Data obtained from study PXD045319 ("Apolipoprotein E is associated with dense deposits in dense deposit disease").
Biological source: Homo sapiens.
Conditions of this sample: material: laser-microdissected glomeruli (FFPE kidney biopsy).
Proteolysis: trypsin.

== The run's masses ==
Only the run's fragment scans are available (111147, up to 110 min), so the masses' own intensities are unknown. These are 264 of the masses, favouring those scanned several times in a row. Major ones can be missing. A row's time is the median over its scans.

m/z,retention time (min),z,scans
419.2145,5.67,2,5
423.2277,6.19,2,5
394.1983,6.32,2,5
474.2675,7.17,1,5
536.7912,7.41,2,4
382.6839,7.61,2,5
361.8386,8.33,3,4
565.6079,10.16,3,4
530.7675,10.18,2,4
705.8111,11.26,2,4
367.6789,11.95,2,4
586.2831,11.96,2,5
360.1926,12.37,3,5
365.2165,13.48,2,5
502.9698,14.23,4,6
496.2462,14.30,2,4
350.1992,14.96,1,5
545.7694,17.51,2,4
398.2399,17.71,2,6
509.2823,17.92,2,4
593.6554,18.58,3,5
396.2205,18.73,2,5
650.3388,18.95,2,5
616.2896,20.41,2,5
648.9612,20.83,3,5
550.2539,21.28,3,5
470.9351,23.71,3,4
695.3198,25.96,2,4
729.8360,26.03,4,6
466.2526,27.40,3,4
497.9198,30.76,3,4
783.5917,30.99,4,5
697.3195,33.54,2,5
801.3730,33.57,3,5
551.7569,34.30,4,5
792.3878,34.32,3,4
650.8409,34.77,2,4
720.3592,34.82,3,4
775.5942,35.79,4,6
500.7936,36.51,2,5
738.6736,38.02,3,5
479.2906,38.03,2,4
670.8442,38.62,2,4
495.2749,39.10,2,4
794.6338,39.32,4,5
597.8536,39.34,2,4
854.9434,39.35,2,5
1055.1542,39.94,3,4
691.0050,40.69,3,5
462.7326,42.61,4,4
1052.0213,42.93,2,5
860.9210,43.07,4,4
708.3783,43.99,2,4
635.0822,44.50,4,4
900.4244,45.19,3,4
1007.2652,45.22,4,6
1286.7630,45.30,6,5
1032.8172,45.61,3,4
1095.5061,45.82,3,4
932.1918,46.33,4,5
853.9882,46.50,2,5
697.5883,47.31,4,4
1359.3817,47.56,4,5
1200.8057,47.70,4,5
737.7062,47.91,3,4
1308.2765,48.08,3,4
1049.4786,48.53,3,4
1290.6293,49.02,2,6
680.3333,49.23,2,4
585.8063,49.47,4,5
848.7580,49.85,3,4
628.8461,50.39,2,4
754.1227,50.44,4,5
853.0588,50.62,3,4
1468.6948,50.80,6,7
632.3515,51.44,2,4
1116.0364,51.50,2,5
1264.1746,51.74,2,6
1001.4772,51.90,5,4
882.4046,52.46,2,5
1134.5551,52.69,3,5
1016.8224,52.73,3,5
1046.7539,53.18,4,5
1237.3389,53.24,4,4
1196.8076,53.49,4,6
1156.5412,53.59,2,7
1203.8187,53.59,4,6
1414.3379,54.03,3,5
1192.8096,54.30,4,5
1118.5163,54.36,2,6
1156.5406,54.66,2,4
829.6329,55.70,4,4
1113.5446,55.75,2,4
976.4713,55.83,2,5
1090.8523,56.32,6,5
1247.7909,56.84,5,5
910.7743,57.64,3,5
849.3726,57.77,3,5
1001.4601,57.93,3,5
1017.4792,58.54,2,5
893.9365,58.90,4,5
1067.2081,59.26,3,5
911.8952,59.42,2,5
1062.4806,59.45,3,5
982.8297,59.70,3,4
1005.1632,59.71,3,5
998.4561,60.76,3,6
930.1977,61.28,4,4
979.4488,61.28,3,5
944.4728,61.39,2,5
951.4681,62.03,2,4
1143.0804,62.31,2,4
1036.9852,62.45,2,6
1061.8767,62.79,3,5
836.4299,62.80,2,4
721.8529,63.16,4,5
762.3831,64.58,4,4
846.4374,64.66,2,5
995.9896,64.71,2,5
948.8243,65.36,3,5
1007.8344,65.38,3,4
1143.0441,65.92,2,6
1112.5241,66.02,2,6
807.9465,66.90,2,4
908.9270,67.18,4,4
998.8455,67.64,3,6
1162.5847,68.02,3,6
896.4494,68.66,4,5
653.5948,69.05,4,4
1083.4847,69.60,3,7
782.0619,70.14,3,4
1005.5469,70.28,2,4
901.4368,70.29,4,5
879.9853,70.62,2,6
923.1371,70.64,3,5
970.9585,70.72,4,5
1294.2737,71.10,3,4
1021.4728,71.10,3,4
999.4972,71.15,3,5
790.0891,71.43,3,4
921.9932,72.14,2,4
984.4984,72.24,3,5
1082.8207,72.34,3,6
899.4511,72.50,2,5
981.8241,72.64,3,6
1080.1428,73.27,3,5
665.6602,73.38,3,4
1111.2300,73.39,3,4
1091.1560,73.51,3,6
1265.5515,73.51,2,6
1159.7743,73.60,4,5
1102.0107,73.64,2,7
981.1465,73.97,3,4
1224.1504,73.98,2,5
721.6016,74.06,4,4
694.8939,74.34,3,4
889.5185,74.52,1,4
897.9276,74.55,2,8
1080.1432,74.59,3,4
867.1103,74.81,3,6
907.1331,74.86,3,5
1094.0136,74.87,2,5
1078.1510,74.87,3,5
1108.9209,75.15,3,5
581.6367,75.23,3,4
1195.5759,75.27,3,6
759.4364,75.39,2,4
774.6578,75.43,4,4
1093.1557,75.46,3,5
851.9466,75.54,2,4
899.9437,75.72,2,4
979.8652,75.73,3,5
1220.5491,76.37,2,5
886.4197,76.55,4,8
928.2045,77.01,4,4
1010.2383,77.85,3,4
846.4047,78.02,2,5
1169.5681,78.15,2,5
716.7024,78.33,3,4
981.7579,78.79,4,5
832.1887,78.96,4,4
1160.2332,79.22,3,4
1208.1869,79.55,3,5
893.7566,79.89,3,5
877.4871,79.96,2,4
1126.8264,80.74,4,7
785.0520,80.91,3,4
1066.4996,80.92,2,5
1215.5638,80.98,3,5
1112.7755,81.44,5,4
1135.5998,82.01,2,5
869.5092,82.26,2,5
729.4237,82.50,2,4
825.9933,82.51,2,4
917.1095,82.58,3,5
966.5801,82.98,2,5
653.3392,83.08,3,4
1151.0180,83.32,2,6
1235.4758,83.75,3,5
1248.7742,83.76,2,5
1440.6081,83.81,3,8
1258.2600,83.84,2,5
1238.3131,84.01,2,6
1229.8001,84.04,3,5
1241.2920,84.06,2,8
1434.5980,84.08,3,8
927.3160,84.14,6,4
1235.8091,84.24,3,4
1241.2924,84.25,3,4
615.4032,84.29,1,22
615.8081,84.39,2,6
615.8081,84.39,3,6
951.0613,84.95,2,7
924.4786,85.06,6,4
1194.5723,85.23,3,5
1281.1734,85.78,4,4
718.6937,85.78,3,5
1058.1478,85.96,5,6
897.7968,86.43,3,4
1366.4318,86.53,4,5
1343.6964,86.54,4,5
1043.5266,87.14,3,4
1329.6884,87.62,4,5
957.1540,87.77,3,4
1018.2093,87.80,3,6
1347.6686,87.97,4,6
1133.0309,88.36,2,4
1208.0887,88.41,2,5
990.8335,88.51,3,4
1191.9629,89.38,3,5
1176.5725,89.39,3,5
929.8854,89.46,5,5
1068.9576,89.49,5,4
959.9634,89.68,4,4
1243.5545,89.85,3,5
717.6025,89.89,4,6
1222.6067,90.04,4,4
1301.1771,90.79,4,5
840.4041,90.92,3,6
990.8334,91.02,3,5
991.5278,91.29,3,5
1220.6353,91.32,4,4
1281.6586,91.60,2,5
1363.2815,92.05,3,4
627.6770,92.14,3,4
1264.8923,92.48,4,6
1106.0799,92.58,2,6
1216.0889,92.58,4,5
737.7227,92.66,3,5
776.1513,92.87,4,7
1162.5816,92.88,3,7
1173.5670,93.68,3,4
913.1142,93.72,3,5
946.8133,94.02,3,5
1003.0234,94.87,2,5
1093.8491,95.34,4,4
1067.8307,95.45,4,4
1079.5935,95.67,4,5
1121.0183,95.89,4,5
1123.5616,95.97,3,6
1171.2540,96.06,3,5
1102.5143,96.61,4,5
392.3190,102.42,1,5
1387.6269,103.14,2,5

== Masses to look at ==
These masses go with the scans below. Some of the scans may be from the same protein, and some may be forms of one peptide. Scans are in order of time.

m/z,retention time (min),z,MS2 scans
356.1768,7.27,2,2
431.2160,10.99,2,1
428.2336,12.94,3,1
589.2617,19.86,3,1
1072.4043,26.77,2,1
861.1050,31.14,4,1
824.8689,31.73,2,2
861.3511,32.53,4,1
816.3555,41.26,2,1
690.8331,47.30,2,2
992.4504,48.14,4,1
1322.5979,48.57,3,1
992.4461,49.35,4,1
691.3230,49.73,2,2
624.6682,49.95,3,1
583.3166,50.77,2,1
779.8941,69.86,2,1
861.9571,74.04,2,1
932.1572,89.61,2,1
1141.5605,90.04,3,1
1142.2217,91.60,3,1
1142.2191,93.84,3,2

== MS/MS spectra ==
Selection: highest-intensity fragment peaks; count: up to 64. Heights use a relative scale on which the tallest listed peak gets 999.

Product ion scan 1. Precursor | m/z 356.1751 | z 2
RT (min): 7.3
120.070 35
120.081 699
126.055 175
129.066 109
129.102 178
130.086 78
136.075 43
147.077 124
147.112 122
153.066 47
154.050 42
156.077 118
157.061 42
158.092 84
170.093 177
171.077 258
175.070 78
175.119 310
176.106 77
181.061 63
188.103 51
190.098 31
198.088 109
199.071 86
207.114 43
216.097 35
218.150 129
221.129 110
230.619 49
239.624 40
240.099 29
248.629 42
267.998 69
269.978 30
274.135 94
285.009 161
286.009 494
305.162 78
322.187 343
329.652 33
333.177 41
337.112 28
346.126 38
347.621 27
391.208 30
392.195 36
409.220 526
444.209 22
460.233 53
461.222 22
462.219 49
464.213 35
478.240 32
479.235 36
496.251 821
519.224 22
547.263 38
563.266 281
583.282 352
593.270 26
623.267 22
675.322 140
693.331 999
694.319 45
Peaks accounted for: none made
Putative peptide: no confident match

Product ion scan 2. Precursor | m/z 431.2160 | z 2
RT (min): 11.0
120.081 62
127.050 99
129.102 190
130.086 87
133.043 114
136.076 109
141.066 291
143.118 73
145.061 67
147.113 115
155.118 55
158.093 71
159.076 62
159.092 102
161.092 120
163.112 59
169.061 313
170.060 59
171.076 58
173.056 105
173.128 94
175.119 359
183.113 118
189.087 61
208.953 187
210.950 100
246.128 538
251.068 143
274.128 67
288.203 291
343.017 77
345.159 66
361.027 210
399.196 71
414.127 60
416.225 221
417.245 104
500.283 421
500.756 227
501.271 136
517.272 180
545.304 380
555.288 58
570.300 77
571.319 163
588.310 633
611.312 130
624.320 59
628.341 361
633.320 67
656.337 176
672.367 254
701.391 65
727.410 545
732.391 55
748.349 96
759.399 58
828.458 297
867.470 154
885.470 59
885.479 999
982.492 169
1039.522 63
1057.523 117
Peaks accounted for:
175.119,y1 +R
416.225,y4 +PGS
517.272,y5 +T
588.310,y6 +A
701.391,y7 +L
345.159,b3 +C(cam)LA
158.093,y1-17
399.196,y4-17
570.300,y6-18
133.043,a1
246.128,a2
Putative peptide: C(cam)LATPGSR [almost certain]
Source protein: Nidogen-1 (NID1, P14543) (or a close relative)

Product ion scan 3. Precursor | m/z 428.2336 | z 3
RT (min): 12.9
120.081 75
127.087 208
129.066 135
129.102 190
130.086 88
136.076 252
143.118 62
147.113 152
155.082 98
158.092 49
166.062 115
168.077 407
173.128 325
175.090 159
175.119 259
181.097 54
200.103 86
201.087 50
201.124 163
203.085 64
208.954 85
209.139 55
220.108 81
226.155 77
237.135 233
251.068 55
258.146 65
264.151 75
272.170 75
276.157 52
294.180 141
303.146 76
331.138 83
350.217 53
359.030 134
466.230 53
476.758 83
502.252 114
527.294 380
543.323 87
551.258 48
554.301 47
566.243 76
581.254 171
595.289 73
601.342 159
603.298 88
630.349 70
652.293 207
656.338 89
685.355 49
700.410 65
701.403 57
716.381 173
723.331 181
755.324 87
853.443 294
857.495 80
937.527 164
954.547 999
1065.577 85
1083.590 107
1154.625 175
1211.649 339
Peaks accounted for:
175.119,y1 +R
543.323,y5
350.217,y6^2+ +R
857.495,y8 +GT
954.547,y9 +P
1083.590,y10 +E
1154.625,y11 +A
1211.649,y12 +G
129.066,b2 +AG
200.103,b3 +A
158.092,y1-17
937.527,y9-17
1065.577,y10-18
Putative peptide: AGAEPGTRPSLAR [almost certain]
Source protein: Myosin light chain kinase 3 (MYLK3, Q32MK0)

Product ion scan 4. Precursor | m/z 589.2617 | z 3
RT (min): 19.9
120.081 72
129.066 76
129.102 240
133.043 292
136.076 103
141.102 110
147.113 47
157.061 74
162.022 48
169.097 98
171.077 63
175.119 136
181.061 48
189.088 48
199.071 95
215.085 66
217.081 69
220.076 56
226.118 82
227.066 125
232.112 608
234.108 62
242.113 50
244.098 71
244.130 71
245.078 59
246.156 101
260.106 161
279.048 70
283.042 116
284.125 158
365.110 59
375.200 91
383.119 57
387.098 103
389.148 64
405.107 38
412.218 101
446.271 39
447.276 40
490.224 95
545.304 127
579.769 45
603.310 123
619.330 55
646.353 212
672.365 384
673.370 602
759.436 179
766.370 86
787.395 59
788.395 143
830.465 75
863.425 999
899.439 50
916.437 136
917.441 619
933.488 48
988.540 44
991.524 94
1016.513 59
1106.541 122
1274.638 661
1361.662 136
Peaks accounted for:
175.119,y1 +R
246.156,y2 +A
375.200,y3 +E
490.224,y4 +D
603.310,y5 +I
766.370,y6 +Y
863.425,y7 +P
991.524,y8 +K
1106.541,y9 +D
1274.638,y11 +PA
1361.662,y12 +S
245.078,b2 +ED
405.107,b3 +C(cam)
227.066,b2-18
387.098,b3-18
217.081,a2
284.125,int. PAD
412.218,int. PADK
133.043,imm C(cam)
136.076,imm Y
Putative peptide: EDC(cam)SPADKPYIDEAR [almost certain]
Source protein: Carboxymethylenebutenolidase homolog (CMBL, Q96DG6)

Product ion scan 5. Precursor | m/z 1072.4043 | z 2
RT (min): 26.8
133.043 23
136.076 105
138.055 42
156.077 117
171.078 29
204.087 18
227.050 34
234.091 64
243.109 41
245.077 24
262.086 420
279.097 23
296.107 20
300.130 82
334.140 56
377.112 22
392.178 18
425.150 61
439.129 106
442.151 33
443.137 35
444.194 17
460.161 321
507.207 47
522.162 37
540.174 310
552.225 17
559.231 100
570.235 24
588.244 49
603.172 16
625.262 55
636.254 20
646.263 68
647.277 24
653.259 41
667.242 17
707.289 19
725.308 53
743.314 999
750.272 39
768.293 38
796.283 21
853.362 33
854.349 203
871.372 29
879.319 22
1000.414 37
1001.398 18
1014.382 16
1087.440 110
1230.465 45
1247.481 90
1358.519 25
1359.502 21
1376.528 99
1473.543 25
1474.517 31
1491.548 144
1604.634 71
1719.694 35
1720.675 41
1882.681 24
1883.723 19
Peaks accounted for:
156.077,y1 +H
243.109,y2 +S
300.130,y3 +G
460.161,y4 +C(cam)
559.231,y5 +V
646.263,y6 +S
743.314,y7 +P
871.372,y8 +Q
1000.414,y9 +E
1087.440,y10 +S
1247.481,y11 +C(cam)
1376.528,y12 +E
1491.548,y13 +D
1604.634,y14 +I
262.086,b2 +TC(cam)
425.150,b3 +Y
540.174,b4 +D
653.259,b5 +I
768.293,b6 +D
442.151,y4-18
725.308,y7-18
853.362,y8-18
854.349,y8-17
1230.465,y11-17
1358.519,y12-18
1359.502,y12-17
1473.543,y13-18
1474.517,y13-17
522.162,b4-18
750.272,b6-18
879.319,b7-18
234.091,a2
625.262,a5
245.077,int. DE
279.097,int. YD
377.112,int. EC(cam)S
439.129,int. C(cam)YD
444.194,int. PSVC(cam)
507.207,int. YDID
588.244,int. PSVC(cam)GS
133.043,imm C(cam)
136.076,imm Y
Putative peptide: TC(cam)YDIDEC(cam)SEQPSVC(cam)GSH [almost certain]
Source protein: Nidogen-1 (NID1, P14543)

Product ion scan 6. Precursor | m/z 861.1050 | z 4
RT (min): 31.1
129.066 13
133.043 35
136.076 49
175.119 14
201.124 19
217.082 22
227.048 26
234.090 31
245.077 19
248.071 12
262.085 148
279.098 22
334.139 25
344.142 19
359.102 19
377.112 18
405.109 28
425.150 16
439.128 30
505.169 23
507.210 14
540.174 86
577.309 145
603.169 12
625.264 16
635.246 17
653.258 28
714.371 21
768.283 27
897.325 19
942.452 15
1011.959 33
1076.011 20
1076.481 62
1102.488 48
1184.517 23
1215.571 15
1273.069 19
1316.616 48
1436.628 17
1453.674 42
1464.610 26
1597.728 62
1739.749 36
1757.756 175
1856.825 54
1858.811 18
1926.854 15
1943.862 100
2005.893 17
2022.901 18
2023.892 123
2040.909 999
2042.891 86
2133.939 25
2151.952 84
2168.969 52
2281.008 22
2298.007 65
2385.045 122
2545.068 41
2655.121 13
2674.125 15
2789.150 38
Relative to scan 5, this peptide measures about 1297.60 Da heavier. The peaks in common include that scan's b2, b3, b4, b5 and b6. Shifted by that mass: that scan's y1 to 1453.674 (y12 here), y3 to 1597.728 (y14 here), y4 to 1757.756 (y15 here), y5 to 1856.825 (y16 here), y6 to 1943.862 (y17 here).
Peaks accounted for:
175.119,y1 +R
577.309,y5
714.371,y6 +H
942.452,y8 +NN
1102.488,y9 +C(cam)
1215.571,y10 +I
1316.616,y11 +T
1453.674,y12 +H
1597.728,y14 +GS
1757.756,y15 +C(cam)
1856.825,y16 +V
1943.862,y17 +S
2040.909,y18 +P
2168.969,y19 +Q
2298.007,y20 +E
2385.045,y21 +S
2545.068,y22 +C(cam)
2674.125,y23 +E
2789.150,y24 +D
262.085,b2 +TC(cam)
425.150,b3 +Y
540.174,b4 +D
653.258,b5 +I
768.283,b6 +D
897.325,b7 +E
1739.749,y15-18
2022.901,y18-18
2023.892,y18-17
1011.959,y18-18^2+
2151.952,y19-17
1076.481,y19-17^2+
1184.517,y21-17^2+
635.246,b5-18
234.090,a2
625.264,a5
217.082,int. SE
245.077,int. DE
248.071,int. C(cam)S
279.098,int. YD
344.142,int. DID
359.102,int. EC(cam)S-18
377.112,int. EC(cam)S
405.109,int. DEC(cam)
439.128,int. C(cam)YD
505.169,int. C(cam)SEQ
507.210,int. YDID
133.043,imm C(cam)
136.076,imm Y
Putative peptide: TC(cam)YDIDEC(cam)SEQPSVC(cam)GSHTIC(cam)NNHPGTFR [almost certain]
Source protein: Nidogen-1 (NID1, P14543)

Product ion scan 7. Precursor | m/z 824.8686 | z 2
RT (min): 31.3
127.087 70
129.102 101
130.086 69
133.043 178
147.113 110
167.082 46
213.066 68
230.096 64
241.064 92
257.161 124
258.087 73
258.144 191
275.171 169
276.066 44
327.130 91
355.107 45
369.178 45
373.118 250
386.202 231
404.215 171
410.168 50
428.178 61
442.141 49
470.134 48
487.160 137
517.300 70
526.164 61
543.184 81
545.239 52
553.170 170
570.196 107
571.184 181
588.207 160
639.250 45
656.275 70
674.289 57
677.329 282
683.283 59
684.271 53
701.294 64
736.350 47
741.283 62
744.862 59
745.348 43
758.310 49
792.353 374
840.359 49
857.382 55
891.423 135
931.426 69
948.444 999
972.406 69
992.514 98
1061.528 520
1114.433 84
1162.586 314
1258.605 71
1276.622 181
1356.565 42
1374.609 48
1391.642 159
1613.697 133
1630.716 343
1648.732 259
Peaks accounted for:
147.113,y1 +K
275.171,y2 +Q
404.215,y3 +E
517.300,y4 +I
677.329,y5 +C(cam)
792.353,y6 +D
891.423,y7 +V
948.444,y8 +G
1061.528,y9 +L
1162.586,y10 +T
1276.622,y11 +N
1391.642,y12 +D
744.862,y13^2+ +P
258.087,b2 +C(cam)P
373.118,b3 +D
487.160,b4 +N
588.207,b5 +T
701.294,b6 +L
758.310,b7 +G
857.382,b8 +V
972.406,b9 +D
129.102,y1-18
130.086,y1-17
257.161,y2-18
258.144,y2-17
386.202,y3-18
931.426,y8-17
1258.605,y11-18
1374.609,y12-17
736.350,y13-17^2+
355.107,b3-18
470.134,b4-17
570.196,b5-18
571.184,b5-17
683.283,b6-18
684.271,b6-17
741.283,b7-17
840.359,b8-17
1114.433,b10-18
1356.565,b12-18
133.043,a1
230.096,a2
1648.732,parent
276.066,int. DC(cam)
327.130,int. PDN
428.178,int. PDNT
Putative peptide: C(cam)PDNTLGVDC(cam)IEQK [almost certain]
Source protein: Nidogen-1 (NID1, P14543)

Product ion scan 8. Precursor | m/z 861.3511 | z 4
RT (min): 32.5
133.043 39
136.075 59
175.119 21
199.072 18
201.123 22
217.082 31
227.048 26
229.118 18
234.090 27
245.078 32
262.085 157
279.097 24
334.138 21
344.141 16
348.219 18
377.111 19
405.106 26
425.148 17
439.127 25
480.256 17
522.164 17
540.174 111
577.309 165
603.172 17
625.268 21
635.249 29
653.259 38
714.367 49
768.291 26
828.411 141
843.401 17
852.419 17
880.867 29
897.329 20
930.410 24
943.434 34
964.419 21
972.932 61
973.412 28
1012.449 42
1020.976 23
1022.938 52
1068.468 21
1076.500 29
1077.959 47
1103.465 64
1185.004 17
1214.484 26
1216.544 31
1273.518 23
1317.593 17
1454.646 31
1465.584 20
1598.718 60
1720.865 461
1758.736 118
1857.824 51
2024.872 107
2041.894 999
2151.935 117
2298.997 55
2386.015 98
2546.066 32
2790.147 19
Compared with scan 6, this peptide measures about 0.98 Da heavier. Shared peaks include that scan's b3, b4, b5, b6, b7, y1, y5 and y6. Shifted by that mass: that scan's y8 to 943.434, y9 to 1103.465, y10 to 1216.544, y11 to 1317.593, y12 to 1454.646.
Peaks accounted for:
175.119,y1 +R
480.256,y4 +GTF
577.309,y5 +P
714.367,y6 +H
828.411,y7 +N
943.434,y8 +N(deam)
1103.465,y9 +C(cam)
1216.544,y10 +I
1317.593,y11 +T
1454.646,y12 +H
1598.718,y14 +GS
1758.736,y15 +C(cam)
1857.824,y16 +V
972.932,y17^2+ +S
2041.894,y18 +P
2298.997,y20 +EQ
2386.015,y21 +S
2546.066,y22 +C(cam)
1273.518,y22^2+
2790.147,y24 +DE
262.085,b2 +TC(cam)
425.148,b3 +Y
540.174,b4 +D
653.259,b5 +I
768.291,b6 +D
897.329,b7 +E
964.419,y17-17^2+
2024.872,y18-17
1012.449,y18-18^2+
2151.935,y19-18
1185.004,y21-17^2+
522.164,b4-18
635.249,b5-18
234.090,a2
625.268,a5
199.072,int. SE-18
201.123,int. DI-28
217.082,int. SE
229.118,int. DI
245.078,int. DE
279.097,int. YD
377.111,int. EC(cam)S
405.106,int. DEC(cam)
439.127,int. C(cam)YD
133.043,imm C(cam)
136.075,imm Y
Putative peptide: TC(cam)YDIDEC(cam)SEQPSVC(cam)GSHTIC(cam)N(deam)NHPGTFR [highly likely]
Source protein: Nidogen-1 (NID1, P14543)

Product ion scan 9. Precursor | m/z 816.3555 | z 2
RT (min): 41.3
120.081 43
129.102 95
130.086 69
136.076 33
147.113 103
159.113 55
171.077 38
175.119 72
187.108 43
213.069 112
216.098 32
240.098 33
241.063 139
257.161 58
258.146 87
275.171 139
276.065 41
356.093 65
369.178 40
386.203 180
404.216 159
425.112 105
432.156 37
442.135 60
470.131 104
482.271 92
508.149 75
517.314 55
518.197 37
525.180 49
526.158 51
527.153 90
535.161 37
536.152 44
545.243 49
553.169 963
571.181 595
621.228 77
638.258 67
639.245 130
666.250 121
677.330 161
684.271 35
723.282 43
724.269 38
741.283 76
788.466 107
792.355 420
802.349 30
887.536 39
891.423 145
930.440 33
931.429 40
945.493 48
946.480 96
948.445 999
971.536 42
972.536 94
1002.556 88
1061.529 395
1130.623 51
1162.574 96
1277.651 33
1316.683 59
Against scan 7, the neutral mass is about 17.03 Da lighter. Shared peaks include that scan's y2, y3, y5, y6, y7, y8, y9 and y10. Shifted by that mass: scan 7's b2 to 241.063, b3 to 356.093, b4 to 470.131, b5 to 571.181, b6 to 684.271.
Peaks accounted for:
147.113,y1 +K
275.171,y2 +Q
404.216,y3 +E
677.330,y5 +C(cam)I
792.355,y6 +D
891.423,y7 +V
948.445,y8 +G
1061.529,y9 +L
1162.574,y10 +T
241.063,b2 +C(pyrocam)P
356.093,b3 +D
470.131,b4 +N
571.181,b5 +T
684.271,b6 +L
741.283,b7 +G
129.102,y1-18
130.086,y1-17
257.161,y2-18
258.146,y2-17
386.203,y3-18
930.440,y8-18
931.429,y8-17
553.169,b5-18
666.250,b6-18
723.282,b7-18
724.269,b7-17
213.069,a2
216.098,int. NT
276.065,int. DC(cam)
432.156,int. GVDC(cam)
Putative peptide: C(pyrocam)PDNTLGVDC(cam)IEQK [more likely than not]
Source protein: Nidogen-1 (NID1, P14543), if the peptide is right

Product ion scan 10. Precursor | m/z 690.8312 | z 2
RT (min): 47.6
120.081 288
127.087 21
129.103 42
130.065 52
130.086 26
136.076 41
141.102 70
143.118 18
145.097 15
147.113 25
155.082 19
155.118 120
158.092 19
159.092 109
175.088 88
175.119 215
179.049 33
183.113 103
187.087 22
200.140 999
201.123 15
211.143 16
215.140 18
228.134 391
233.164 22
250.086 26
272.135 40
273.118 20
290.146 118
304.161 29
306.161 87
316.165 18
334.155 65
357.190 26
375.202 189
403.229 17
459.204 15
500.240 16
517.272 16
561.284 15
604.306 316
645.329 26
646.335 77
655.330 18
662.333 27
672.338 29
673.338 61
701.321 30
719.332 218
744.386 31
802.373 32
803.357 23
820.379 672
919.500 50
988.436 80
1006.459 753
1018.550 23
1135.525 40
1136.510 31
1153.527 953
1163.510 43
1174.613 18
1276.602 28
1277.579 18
Peaks accounted for:
175.119,y1 +R
290.146,y2 +D
403.229,y3 +L
517.272,y4 +N
604.306,y5 +S
719.332,y6 +D
820.379,y7 +T
1006.459,y8 +W
1153.527,y9 +F
228.134,b2 +NI
375.202,b3 +F
561.284,b4 +W
662.333,b5 +T
158.092,y1-17
272.135,y2-18
273.118,y2-17
701.321,y6-18
802.373,y7-18
803.357,y7-17
1135.525,y9-18
1136.510,y9-17
357.190,b3-18
200.140,a2
306.161,int. FW-28
334.155,int. FW
120.081,imm F
159.092,imm W
Putative peptide: NIFWTDSNLDR [almost certain]
Source protein: Nidogen-1 (NID1, P14543)

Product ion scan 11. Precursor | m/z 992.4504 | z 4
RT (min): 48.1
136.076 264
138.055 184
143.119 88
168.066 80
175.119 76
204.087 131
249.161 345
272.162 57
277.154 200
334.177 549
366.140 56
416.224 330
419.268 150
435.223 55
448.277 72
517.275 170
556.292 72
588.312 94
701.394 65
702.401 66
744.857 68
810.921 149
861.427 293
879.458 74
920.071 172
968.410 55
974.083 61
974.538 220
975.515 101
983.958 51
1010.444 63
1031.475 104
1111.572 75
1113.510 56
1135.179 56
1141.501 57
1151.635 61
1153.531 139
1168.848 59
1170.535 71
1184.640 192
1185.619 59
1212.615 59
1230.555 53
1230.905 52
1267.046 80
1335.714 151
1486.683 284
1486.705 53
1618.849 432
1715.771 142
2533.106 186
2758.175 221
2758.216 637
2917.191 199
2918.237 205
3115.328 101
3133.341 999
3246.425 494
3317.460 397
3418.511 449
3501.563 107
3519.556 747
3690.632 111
Peaks accounted for:
175.119,y1 +R
416.224,y4 +PGS
517.275,y5 +T
588.312,y6 +A
701.394,y7 +L
861.427,y8 +C(cam)
1111.572,y10 +HL
556.292,y10^2+
1212.615,y11 +T
1486.683,y14 +GGC(cam)
1715.771,y16 +N(deam)N
2533.106,y23
1267.046,y23^2+
2758.175,y25 +PQ
920.071,y25^3+
2918.237,y26 +C(cam)
3133.341,y28 +SQ
3246.425,y29 +L
3317.460,y30 +A
3418.511,y31 +T
3519.556,y32 +T
1230.555,y34^3+ +GI
277.154,b2 +LY
334.177,b3 +G
3115.328,y28-18
3501.563,y32-18
249.161,a2
272.162,int. GIT
435.223,int. YGIT
136.076,imm Y
702.401,y7 iso1
Putative peptide: LYGITTALSQC(cam)PQGHNYC(cam)SVN(deam)NGGC(cam)THLC(cam)LATPGSR at M+1 [highly likely]
Source protein: Nidogen-1 (NID1, P14543)

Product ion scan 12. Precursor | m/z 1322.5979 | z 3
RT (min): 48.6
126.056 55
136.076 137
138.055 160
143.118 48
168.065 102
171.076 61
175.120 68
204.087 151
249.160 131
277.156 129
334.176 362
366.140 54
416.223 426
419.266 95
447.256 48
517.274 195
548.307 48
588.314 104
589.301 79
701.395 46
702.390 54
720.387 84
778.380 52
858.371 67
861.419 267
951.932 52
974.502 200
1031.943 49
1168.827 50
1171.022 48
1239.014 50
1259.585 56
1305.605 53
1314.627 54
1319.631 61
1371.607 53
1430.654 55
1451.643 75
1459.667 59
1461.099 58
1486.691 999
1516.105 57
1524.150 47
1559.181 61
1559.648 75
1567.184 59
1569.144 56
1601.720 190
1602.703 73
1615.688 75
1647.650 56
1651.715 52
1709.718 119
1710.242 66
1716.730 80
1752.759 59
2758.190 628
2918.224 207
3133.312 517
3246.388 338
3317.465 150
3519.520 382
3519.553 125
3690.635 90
Against scan 2, the neutral mass is about 3104.35 Da heavier. Shared peaks include that scan's y1, y4, y5, y6 and y7.
Peaks accounted for:
175.120,y1 +R
416.223,y4 +PGS
517.274,y5 +T
588.314,y6 +A
701.395,y7 +L
861.419,y8 +C(cam)
974.502,y9 +L
1486.691,y14
1601.720,y15 +N(deam)
858.371,y16^2+ +N
2758.190,y25
2918.224,y26 +C(cam)
3133.312,y28 +SQ
1567.184,y28^2+
3246.388,y29 +L
3317.465,y30 +A
1709.718,y31^2+ +T
3519.520,y32 +T
277.156,b2 +LY
334.176,b3 +G
447.256,b4 +I
548.307,b5 +T
720.387,b7 +TA
702.390,b7-18
1716.730,b31-17^2+
249.160,a2
419.266,a4
136.076,imm Y
Putative peptide: LYGITTALSQC(cam)PQGHNYC(cam)SVNN(deam)GGC(cam)THLC(cam)LATPGSR [almost certain]
Source protein: Nidogen-1 (NID1, P14543)

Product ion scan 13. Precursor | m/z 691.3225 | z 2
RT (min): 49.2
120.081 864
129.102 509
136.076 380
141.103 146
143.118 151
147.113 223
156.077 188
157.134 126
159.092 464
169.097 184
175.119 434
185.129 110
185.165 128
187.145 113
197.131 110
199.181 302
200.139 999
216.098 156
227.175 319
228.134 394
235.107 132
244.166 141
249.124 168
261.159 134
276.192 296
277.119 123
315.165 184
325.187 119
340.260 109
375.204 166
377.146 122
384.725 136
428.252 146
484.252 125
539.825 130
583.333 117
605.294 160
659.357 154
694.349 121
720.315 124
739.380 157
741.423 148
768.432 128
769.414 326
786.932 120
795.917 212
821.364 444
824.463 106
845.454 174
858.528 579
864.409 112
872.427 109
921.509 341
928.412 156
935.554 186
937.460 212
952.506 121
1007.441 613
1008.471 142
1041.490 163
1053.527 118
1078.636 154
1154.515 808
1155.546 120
Against scan 10, this peptide measures about 0.98 Da heavier. Shared peaks include scan 10's b2, b3 and y1. Moved by the same mass: that scan's y5 to 605.294, y6 to 720.315, y7 to 821.364, y8 to 1007.441, y9 to 1154.515.
Peaks accounted for:
175.119,y1 +R
605.294,y5
720.315,y6 +D
821.364,y7 +T
1007.441,y8 +W
1154.515,y9 +F
228.134,b2 +NI
375.204,b3 +F
200.139,a2
120.081,imm F
159.092,imm W
Putative peptide: NIFWTDSN(deam)LDR [highly likely]
Source protein: Nidogen-1 (NID1, P14543)

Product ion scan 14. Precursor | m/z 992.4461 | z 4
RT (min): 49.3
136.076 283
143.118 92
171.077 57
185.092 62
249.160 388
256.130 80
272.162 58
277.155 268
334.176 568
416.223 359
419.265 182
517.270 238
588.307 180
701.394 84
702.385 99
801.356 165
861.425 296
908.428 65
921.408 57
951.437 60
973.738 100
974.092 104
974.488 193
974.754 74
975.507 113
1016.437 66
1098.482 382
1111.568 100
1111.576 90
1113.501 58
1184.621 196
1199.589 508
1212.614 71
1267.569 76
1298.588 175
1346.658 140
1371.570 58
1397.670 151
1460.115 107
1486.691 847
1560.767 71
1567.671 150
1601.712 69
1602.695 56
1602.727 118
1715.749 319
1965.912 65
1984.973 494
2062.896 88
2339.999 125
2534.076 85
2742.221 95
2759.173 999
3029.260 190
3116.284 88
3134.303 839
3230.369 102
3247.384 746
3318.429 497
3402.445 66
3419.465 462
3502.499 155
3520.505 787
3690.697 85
Relative to scan 12, the neutral mass is about 0.98 Da heavier. Shared peaks include scan 12's b3, y4, y5, y6, y7, y8, y14 and y15. Moved by the same mass, divided by the ion's charge: scan 12's y25 to 2759.173, y28 to 3134.303, y28^2+ to 1567.671, y29 to 3247.384, y30 to 3318.429.
Peaks accounted for:
416.223,y4
517.270,y5 +T
588.307,y6 +A
701.394,y7 +L
861.425,y8 +C(cam)
1111.568,y10 +HL
1212.614,y11 +T
1486.691,y14 +GGC(cam)
1601.712,y15 +N(deam)
801.356,y15^2+
1715.749,y16 +N
951.437,y18^2+ +SV
2339.999,y21 +N(deam)YC(cam)
2534.076,y23 +GH
2759.173,y25 +PQ
1460.115,y26^2+ +C(cam)
973.738,y26^3+
1016.437,y27^3+ +Q
3134.303,y28 +S
1567.671,y28^2+
3247.384,y29 +L
3318.429,y30 +A
3419.465,y31 +T
3520.505,y32 +T
277.155,b2 +LY
334.176,b3 +G
1371.570,y25-17^2+
3029.260,y27-18
3116.284,y28-18
3230.369,y29-17
3402.445,y31-17
3502.499,y32-18
702.385,b7-18
249.160,a2
256.130,int. TPG
272.162,int. GIT
136.076,imm Y
1602.727,y15 iso1
Putative peptide: LYGITTALSQC(cam)PQGHN(deam)YC(cam)SVNN(deam)GGC(cam)THLC(cam)LATPGSR [more likely than not] / LYGITTALSQC(cam)PQ(deam)GHNYC(cam)SVNN(deam)GGC(cam)THLC(cam)LATPGSR [less likely]
These differ only in where the modification sits.
Source protein: Nidogen-1 (NID1, P14543)

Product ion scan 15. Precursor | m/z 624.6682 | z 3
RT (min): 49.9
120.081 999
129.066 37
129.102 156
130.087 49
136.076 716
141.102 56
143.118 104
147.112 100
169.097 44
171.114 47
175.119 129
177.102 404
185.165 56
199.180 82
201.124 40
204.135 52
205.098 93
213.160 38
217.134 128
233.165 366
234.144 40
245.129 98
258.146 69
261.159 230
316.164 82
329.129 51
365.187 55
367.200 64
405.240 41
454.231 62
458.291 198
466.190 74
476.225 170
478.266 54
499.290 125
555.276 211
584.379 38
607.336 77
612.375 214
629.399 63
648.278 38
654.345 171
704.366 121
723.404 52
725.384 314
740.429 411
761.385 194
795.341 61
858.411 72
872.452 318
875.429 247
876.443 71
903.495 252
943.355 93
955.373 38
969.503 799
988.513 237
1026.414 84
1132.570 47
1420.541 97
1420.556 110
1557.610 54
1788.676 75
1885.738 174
Peaks accounted for:
147.112,y1 +K
204.135,y2 +G
367.200,y3 +Y
454.231,y4 +S
555.276,y5 +T
654.345,y6 +V
725.384,y7 +A
872.452,y8 +F
969.503,y9 +P
1132.570,y10 +Y
499.290,b5
612.375,b6 +L
740.429,b7 +Q
903.495,b8 +Y
129.102,y1-18
130.087,y1-17
723.404,b7-17
584.379,a6
143.118,int. GL-28
171.114,int. GL
201.124,int. VT
217.134,int. PF-28
245.129,int. PF
316.164,int. PFA
120.081,imm F
136.076,imm Y
Putative peptide: KALEGLQYPFAVTSYGK [almost certain]
Source protein: Nidogen-1 (NID1, P14543)
Probably co-isolated: GFSGIFPAC(cam)HPC(cam)HAC(cam)FGDWDR (4+, m/z 624.26): y1 175.119, b2 205.098, y3 476.225, y5 648.278, y6 795.341, y7 955.373, y8 1026.414, y11 1420.556, y12 1557.610, y14 1788.676, y15 1885.738

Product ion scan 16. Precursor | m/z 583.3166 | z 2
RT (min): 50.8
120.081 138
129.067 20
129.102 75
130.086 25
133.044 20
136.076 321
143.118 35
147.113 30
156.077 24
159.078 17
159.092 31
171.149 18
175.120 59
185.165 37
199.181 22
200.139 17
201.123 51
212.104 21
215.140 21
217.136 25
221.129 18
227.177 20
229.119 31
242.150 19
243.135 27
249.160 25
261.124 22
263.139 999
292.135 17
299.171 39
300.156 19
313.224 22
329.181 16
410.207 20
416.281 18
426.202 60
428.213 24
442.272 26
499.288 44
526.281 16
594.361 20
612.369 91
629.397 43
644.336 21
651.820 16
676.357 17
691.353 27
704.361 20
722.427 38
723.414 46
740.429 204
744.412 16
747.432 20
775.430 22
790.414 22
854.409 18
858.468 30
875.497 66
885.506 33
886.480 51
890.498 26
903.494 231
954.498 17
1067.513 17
Relative to scan 15, this peptide measures about 706.36 Da lighter. Shared peaks include scan 15's b5, b6, b7 and b8. Moved by the same mass: scan 15's y9 to 263.139 (y2 here), y10 to 426.202 (y3 here).
Peaks accounted for:
263.139,y2 +PF
426.202,y3 +Y
200.139,b2 +KA
313.224,b3 +L
499.288,b5 +EG
612.369,b6 +L
740.429,b7 +Q
903.494,b8 +Y
594.361,b6-18
875.497,a8
215.140,int. LE-28
242.150,int. LQ
243.135,int. LE
261.124,int. YP
299.171,int. GLQ
300.156,int. LEG
428.213,int. EGLQ
120.081,imm F
136.076,imm Y
Putative peptide: KALEGLQYPF [almost certain]
Source protein: Nidogen-1 (NID1, P14543)

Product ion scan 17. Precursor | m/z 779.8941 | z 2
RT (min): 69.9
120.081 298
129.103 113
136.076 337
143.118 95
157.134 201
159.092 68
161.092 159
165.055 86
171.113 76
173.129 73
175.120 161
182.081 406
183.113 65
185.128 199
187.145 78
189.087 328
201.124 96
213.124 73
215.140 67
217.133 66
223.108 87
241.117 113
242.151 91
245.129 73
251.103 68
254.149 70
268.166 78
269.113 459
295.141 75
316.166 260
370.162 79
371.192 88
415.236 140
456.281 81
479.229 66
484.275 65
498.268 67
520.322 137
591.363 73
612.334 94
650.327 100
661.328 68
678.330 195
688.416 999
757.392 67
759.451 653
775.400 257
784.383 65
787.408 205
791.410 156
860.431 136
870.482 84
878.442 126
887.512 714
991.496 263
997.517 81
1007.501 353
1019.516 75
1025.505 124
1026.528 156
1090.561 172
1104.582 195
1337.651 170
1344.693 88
Peaks accounted for:
182.081,y1 +Y
269.113,y2 +S
370.162,y3 +T
784.383,y7
185.128,b2 +AL
371.192,b4 +EG
484.275,b5 +L
612.334,b6 +Q
775.400,b7 +Y
1019.516,b9 +PF
1090.561,b10 +A
251.103,y2-18
757.392,b7-18
157.134,a2
456.281,a5
316.166,int. PFA
415.236,int. PFAV
479.229,int. YPFA
120.081,imm F
136.076,imm Y
Putative peptide: ALEGLQYPFAVTSY [almost certain]
Source protein: Nidogen-1 (NID1, P14543)

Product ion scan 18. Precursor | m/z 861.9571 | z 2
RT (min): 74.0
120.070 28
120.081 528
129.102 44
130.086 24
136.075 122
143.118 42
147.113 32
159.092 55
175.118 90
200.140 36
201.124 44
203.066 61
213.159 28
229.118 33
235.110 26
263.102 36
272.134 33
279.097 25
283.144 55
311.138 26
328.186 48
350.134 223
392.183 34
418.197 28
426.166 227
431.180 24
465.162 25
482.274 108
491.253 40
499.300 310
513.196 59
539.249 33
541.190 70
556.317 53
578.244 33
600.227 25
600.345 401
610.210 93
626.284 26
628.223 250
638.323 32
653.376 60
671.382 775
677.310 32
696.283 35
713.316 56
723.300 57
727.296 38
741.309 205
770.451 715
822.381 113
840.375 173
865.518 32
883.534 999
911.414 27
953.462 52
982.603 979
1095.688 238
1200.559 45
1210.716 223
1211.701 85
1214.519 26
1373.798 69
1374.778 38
Peaks accounted for:
175.118,y1 +R
499.300,y4 +PLN
600.345,y5 +T
671.382,y6 +A
770.451,y7 +V
883.534,y8 +L
982.603,y9 +V
1095.688,y10 +I
1210.716,y11 +D
203.066,b2 +SD
350.134,b3 +F
513.196,b4 +Y
628.223,b5 +D
741.309,b6 +I
840.375,b7 +V
953.462,b8 +L
272.134,y2-17
482.274,y4-17
653.376,y6-18
865.518,y8-18
610.210,b5-18
723.300,b6-18
600.227,a5
713.316,a6
201.124,int. DI-28
213.159,int. IV
229.118,int. DI
263.102,int. DF
279.097,int. YD
283.144,int. FY-28
311.138,int. FY
328.186,int. DIV
392.183,int. YDI
426.166,int. DFY
491.253,int. YDIV
539.249,int. FYDI
541.190,int. DFYD
120.081,imm F
136.075,imm Y
Putative peptide: SDFYDIVLVATPLNR [almost certain]
Source protein: Prenylcysteine oxidase 1 (PCYOX1, Q9UHG3)

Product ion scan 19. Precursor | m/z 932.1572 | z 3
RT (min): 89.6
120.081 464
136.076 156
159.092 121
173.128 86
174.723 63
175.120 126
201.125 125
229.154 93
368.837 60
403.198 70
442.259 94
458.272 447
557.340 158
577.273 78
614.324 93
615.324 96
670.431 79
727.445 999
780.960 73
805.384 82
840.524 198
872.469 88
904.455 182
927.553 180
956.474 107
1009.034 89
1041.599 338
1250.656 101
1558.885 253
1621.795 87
Peaks accounted for:
175.120,y1 +R
458.272,y4 +PSV
557.340,y5 +V
670.431,y6 +I
727.445,y7 +G
840.524,y8 +I
927.553,y9 +S
1041.599,y10 +N
615.324,b6-18
173.128,int. TV-28
201.125,int. TV
120.081,imm F
Putative peptide: FGLN(deam)TVLTTDN(deam)SDLFINSIGIVPSVR [about even] / FGLNTVLTTDN(deam)SDLFINSIGIVPSVR at M+1 [less likely] / FGLN(deam)TVLTTDNSDLFINSIGIVPSVR at M+1 [less likely]
Either deamidation, or the instrument picked a heavier isotope.
Source protein: Prenylcysteine oxidase 1 (PCYOX1, Q9UHG3), if the peptide is right

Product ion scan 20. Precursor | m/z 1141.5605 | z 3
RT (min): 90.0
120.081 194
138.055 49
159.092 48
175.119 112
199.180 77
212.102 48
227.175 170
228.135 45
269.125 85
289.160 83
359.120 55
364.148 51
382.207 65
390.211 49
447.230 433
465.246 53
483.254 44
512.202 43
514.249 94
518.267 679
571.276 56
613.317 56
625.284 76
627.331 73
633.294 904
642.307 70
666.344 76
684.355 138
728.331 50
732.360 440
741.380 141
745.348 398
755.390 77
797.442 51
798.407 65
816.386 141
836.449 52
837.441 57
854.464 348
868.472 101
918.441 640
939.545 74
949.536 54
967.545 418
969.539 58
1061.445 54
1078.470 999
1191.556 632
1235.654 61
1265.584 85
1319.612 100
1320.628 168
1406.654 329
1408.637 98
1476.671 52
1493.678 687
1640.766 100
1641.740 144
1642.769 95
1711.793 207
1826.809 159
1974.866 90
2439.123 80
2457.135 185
Peaks accounted for:
175.119,y1 +R
289.160,y2 +N
390.211,y3 +T
447.230,y4 +G
518.267,y5 +A
633.294,y6 +D
732.360,y7 +V
918.441,y8 +W
1078.470,y9 +C(cam)
1191.556,y10 +L
1319.612,y11 +Q
1406.654,y12 +S
1493.678,y13 +S
1711.793,y15 +AF
1826.809,y16 +D
227.175,b2 +IL
684.355,b6
797.442,b7 +L
854.464,b8 +G
967.545,b9 +L
1235.654,b12 +PNG
1061.445,y9-17
666.344,b6-18
836.449,b8-18
837.441,b8-17
949.536,b9-18
199.180,a2
939.545,a9
212.102,int. PN
228.135,int. VQ
269.125,int. PNG
359.120,int. QDD
364.148,int. TFD
382.207,int. GLPN
483.254,int. PNGLT
120.081,imm F
159.092,imm W
Putative peptide: ILVQDDLGLPNGLTFDAFSSQLC(cam)WVDAGTNR [almost certain]
Source protein: Nidogen-1 (NID1, P14543)

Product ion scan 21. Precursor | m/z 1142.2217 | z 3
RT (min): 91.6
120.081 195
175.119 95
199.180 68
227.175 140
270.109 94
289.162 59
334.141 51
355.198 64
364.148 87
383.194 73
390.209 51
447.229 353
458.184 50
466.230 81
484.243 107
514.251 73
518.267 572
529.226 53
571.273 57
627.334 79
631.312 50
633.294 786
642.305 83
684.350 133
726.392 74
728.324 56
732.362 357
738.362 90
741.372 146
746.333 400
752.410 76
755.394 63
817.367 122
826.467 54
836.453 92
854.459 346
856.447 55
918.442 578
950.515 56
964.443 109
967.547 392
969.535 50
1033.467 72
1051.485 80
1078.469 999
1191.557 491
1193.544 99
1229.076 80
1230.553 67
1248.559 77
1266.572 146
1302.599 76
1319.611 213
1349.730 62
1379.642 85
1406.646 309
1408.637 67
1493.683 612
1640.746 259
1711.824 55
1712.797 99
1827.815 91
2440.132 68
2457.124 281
Peaks accounted for:
175.119,y1 +R
289.162,y2 +N
390.209,y3 +T
447.229,y4 +G
518.267,y5 +A
633.294,y6 +D
732.362,y7 +V
918.442,y8 +W
1078.469,y9 +C(cam)
1191.557,y10 +L
1319.611,y11 +Q
1406.646,y12 +S
1493.683,y13 +S
1640.746,y14 +F
2457.124,y22
227.175,b2 +IL
684.350,b6
854.459,b8 +LG
967.547,b9 +L
1349.730,b13
1302.599,y11-17
836.453,b8-18
950.515,b9-17
199.180,a2
826.467,a8
270.109,int. PN(deam)G
334.141,int. FDA
364.148,int. TFD
383.194,int. GLPN(deam)
458.184,int. VQDD
484.243,int. PN(deam)GLT
631.312,int. PN(deam)GLTF
120.081,imm F
Putative peptide: ILVQDDLGLPN(deam)GLTFDAFSSQLC(cam)WVDAGTNR at M+1 [highly likely]
Source protein: Nidogen-1 (NID1, P14543)

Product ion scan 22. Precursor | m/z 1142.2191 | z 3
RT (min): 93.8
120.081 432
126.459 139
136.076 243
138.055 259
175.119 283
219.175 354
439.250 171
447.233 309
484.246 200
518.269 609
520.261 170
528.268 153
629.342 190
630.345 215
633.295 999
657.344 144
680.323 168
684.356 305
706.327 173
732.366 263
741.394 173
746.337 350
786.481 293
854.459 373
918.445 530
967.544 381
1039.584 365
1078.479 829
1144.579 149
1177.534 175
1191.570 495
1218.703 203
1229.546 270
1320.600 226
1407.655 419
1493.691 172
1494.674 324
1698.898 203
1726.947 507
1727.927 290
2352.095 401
Relative to scan 20, this peptide measures about 1.98 Da heavier. Shared peaks include that scan's y1, y4, y5, y6, y7, y8, y9 and y10.
Peaks accounted for:
175.119,y1 +R
447.233,y4 +GTN
518.269,y5 +A
633.295,y6 +D
732.366,y7 +V
918.445,y8 +W
1078.479,y9 +C(cam)
1191.570,y10 +L
1320.600,y11 +Q(deam)
1407.655,y12 +S
1494.674,y13 +S
1229.546,y22^2+
684.356,b6
854.459,b8 +LG
967.544,b9 +L
120.081,imm F
Putative peptide: ILVQDDLGLPN(deam)GLTFDAFSSQ(deam)LC(cam)WVDAGTNR [more likely than not]
Source protein: Nidogen-1 (NID1, P14543), if the peptide is right

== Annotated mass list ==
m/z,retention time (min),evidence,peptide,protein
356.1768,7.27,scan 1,not assigned,-
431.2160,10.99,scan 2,C(cam)LATPGSR,NID1 (or a close relative)
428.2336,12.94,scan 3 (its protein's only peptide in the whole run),AGAEPGTRPSLAR,MYLK3 (rests on one peptide)
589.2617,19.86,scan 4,EDC(cam)SPADKPYIDEAR,CMBL
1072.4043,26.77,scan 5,TC(cam)YDIDEC(cam)SEQPSVC(cam)GSH,NID1
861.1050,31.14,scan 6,TC(cam)YDIDEC(cam)SEQPSVC(cam)GSHTIC(cam)NNHPGTFR,NID1
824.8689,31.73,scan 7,C(cam)PDNTLGVDC(cam)IEQK,NID1
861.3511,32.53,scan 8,TC(cam)YDIDEC(cam)SEQPSVC(cam)GSHTIC(cam)N(deam)NHPGTFR,NID1
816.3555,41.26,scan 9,C(pyrocam)PDNTLGVDC(cam)IEQK (uncertain),"NID1, if the peptide is right"
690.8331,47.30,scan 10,NIFWTDSNLDR,NID1
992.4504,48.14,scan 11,LYGITTALSQC(cam)PQGHNYC(cam)SVN(deam)NGGC(cam)THLC(cam)LATPGSR at M+1,NID1
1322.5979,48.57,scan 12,LYGITTALSQC(cam)PQGHNYC(cam)SVNN(deam)GGC(cam)THLC(cam)LATPGSR,NID1
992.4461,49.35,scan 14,LYGITTALSQC(cam)PQGHN(deam)YC(cam)SVNN(deam)GGC(cam)THLC(cam)LATPGSR (site uncertain),NID1
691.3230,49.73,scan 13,NIFWTDSN(deam)LDR,NID1
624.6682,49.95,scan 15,KALEGLQYPFAVTSYGK,NID1
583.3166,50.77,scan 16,KALEGLQYPF,NID1
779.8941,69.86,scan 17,ALEGLQYPFAVTSY,NID1
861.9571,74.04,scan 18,SDFYDIVLVATPLNR,PCYOX1
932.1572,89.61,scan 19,FGLN(deam)TVLTTDN(deam)SDLFINSIGIVPSVR (only a guess),"PCYOX1, if the peptide is right"
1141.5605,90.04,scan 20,ILVQDDLGLPNGLTFDAFSSQLC(cam)WVDAGTNR,NID1
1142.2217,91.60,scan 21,ILVQDDLGLPN(deam)GLTFDAFSSQLC(cam)WVDAGTNR at M+1,NID1
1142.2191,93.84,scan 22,ILVQDDLGLPN(deam)GLTFDAFSSQ(deam)LC(cam)WVDAGTNR (uncertain),"NID1, if the peptide is right"

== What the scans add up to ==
- Scans 2, 5, 6, 7, 8, 10, 11, 12, 13, 14, 15, 16, 17, 20 and 21: 10 peptides of Nidogen-1 (NID1, P14543). These scans cover residues 707-735, 1034-1044, 1102-1132, 1145-1161, 1195-1230 and 1234-1247 of its 1247 residues. 1 of the peptides could also come from a close relative. Scans 9 and 22 may belong here too.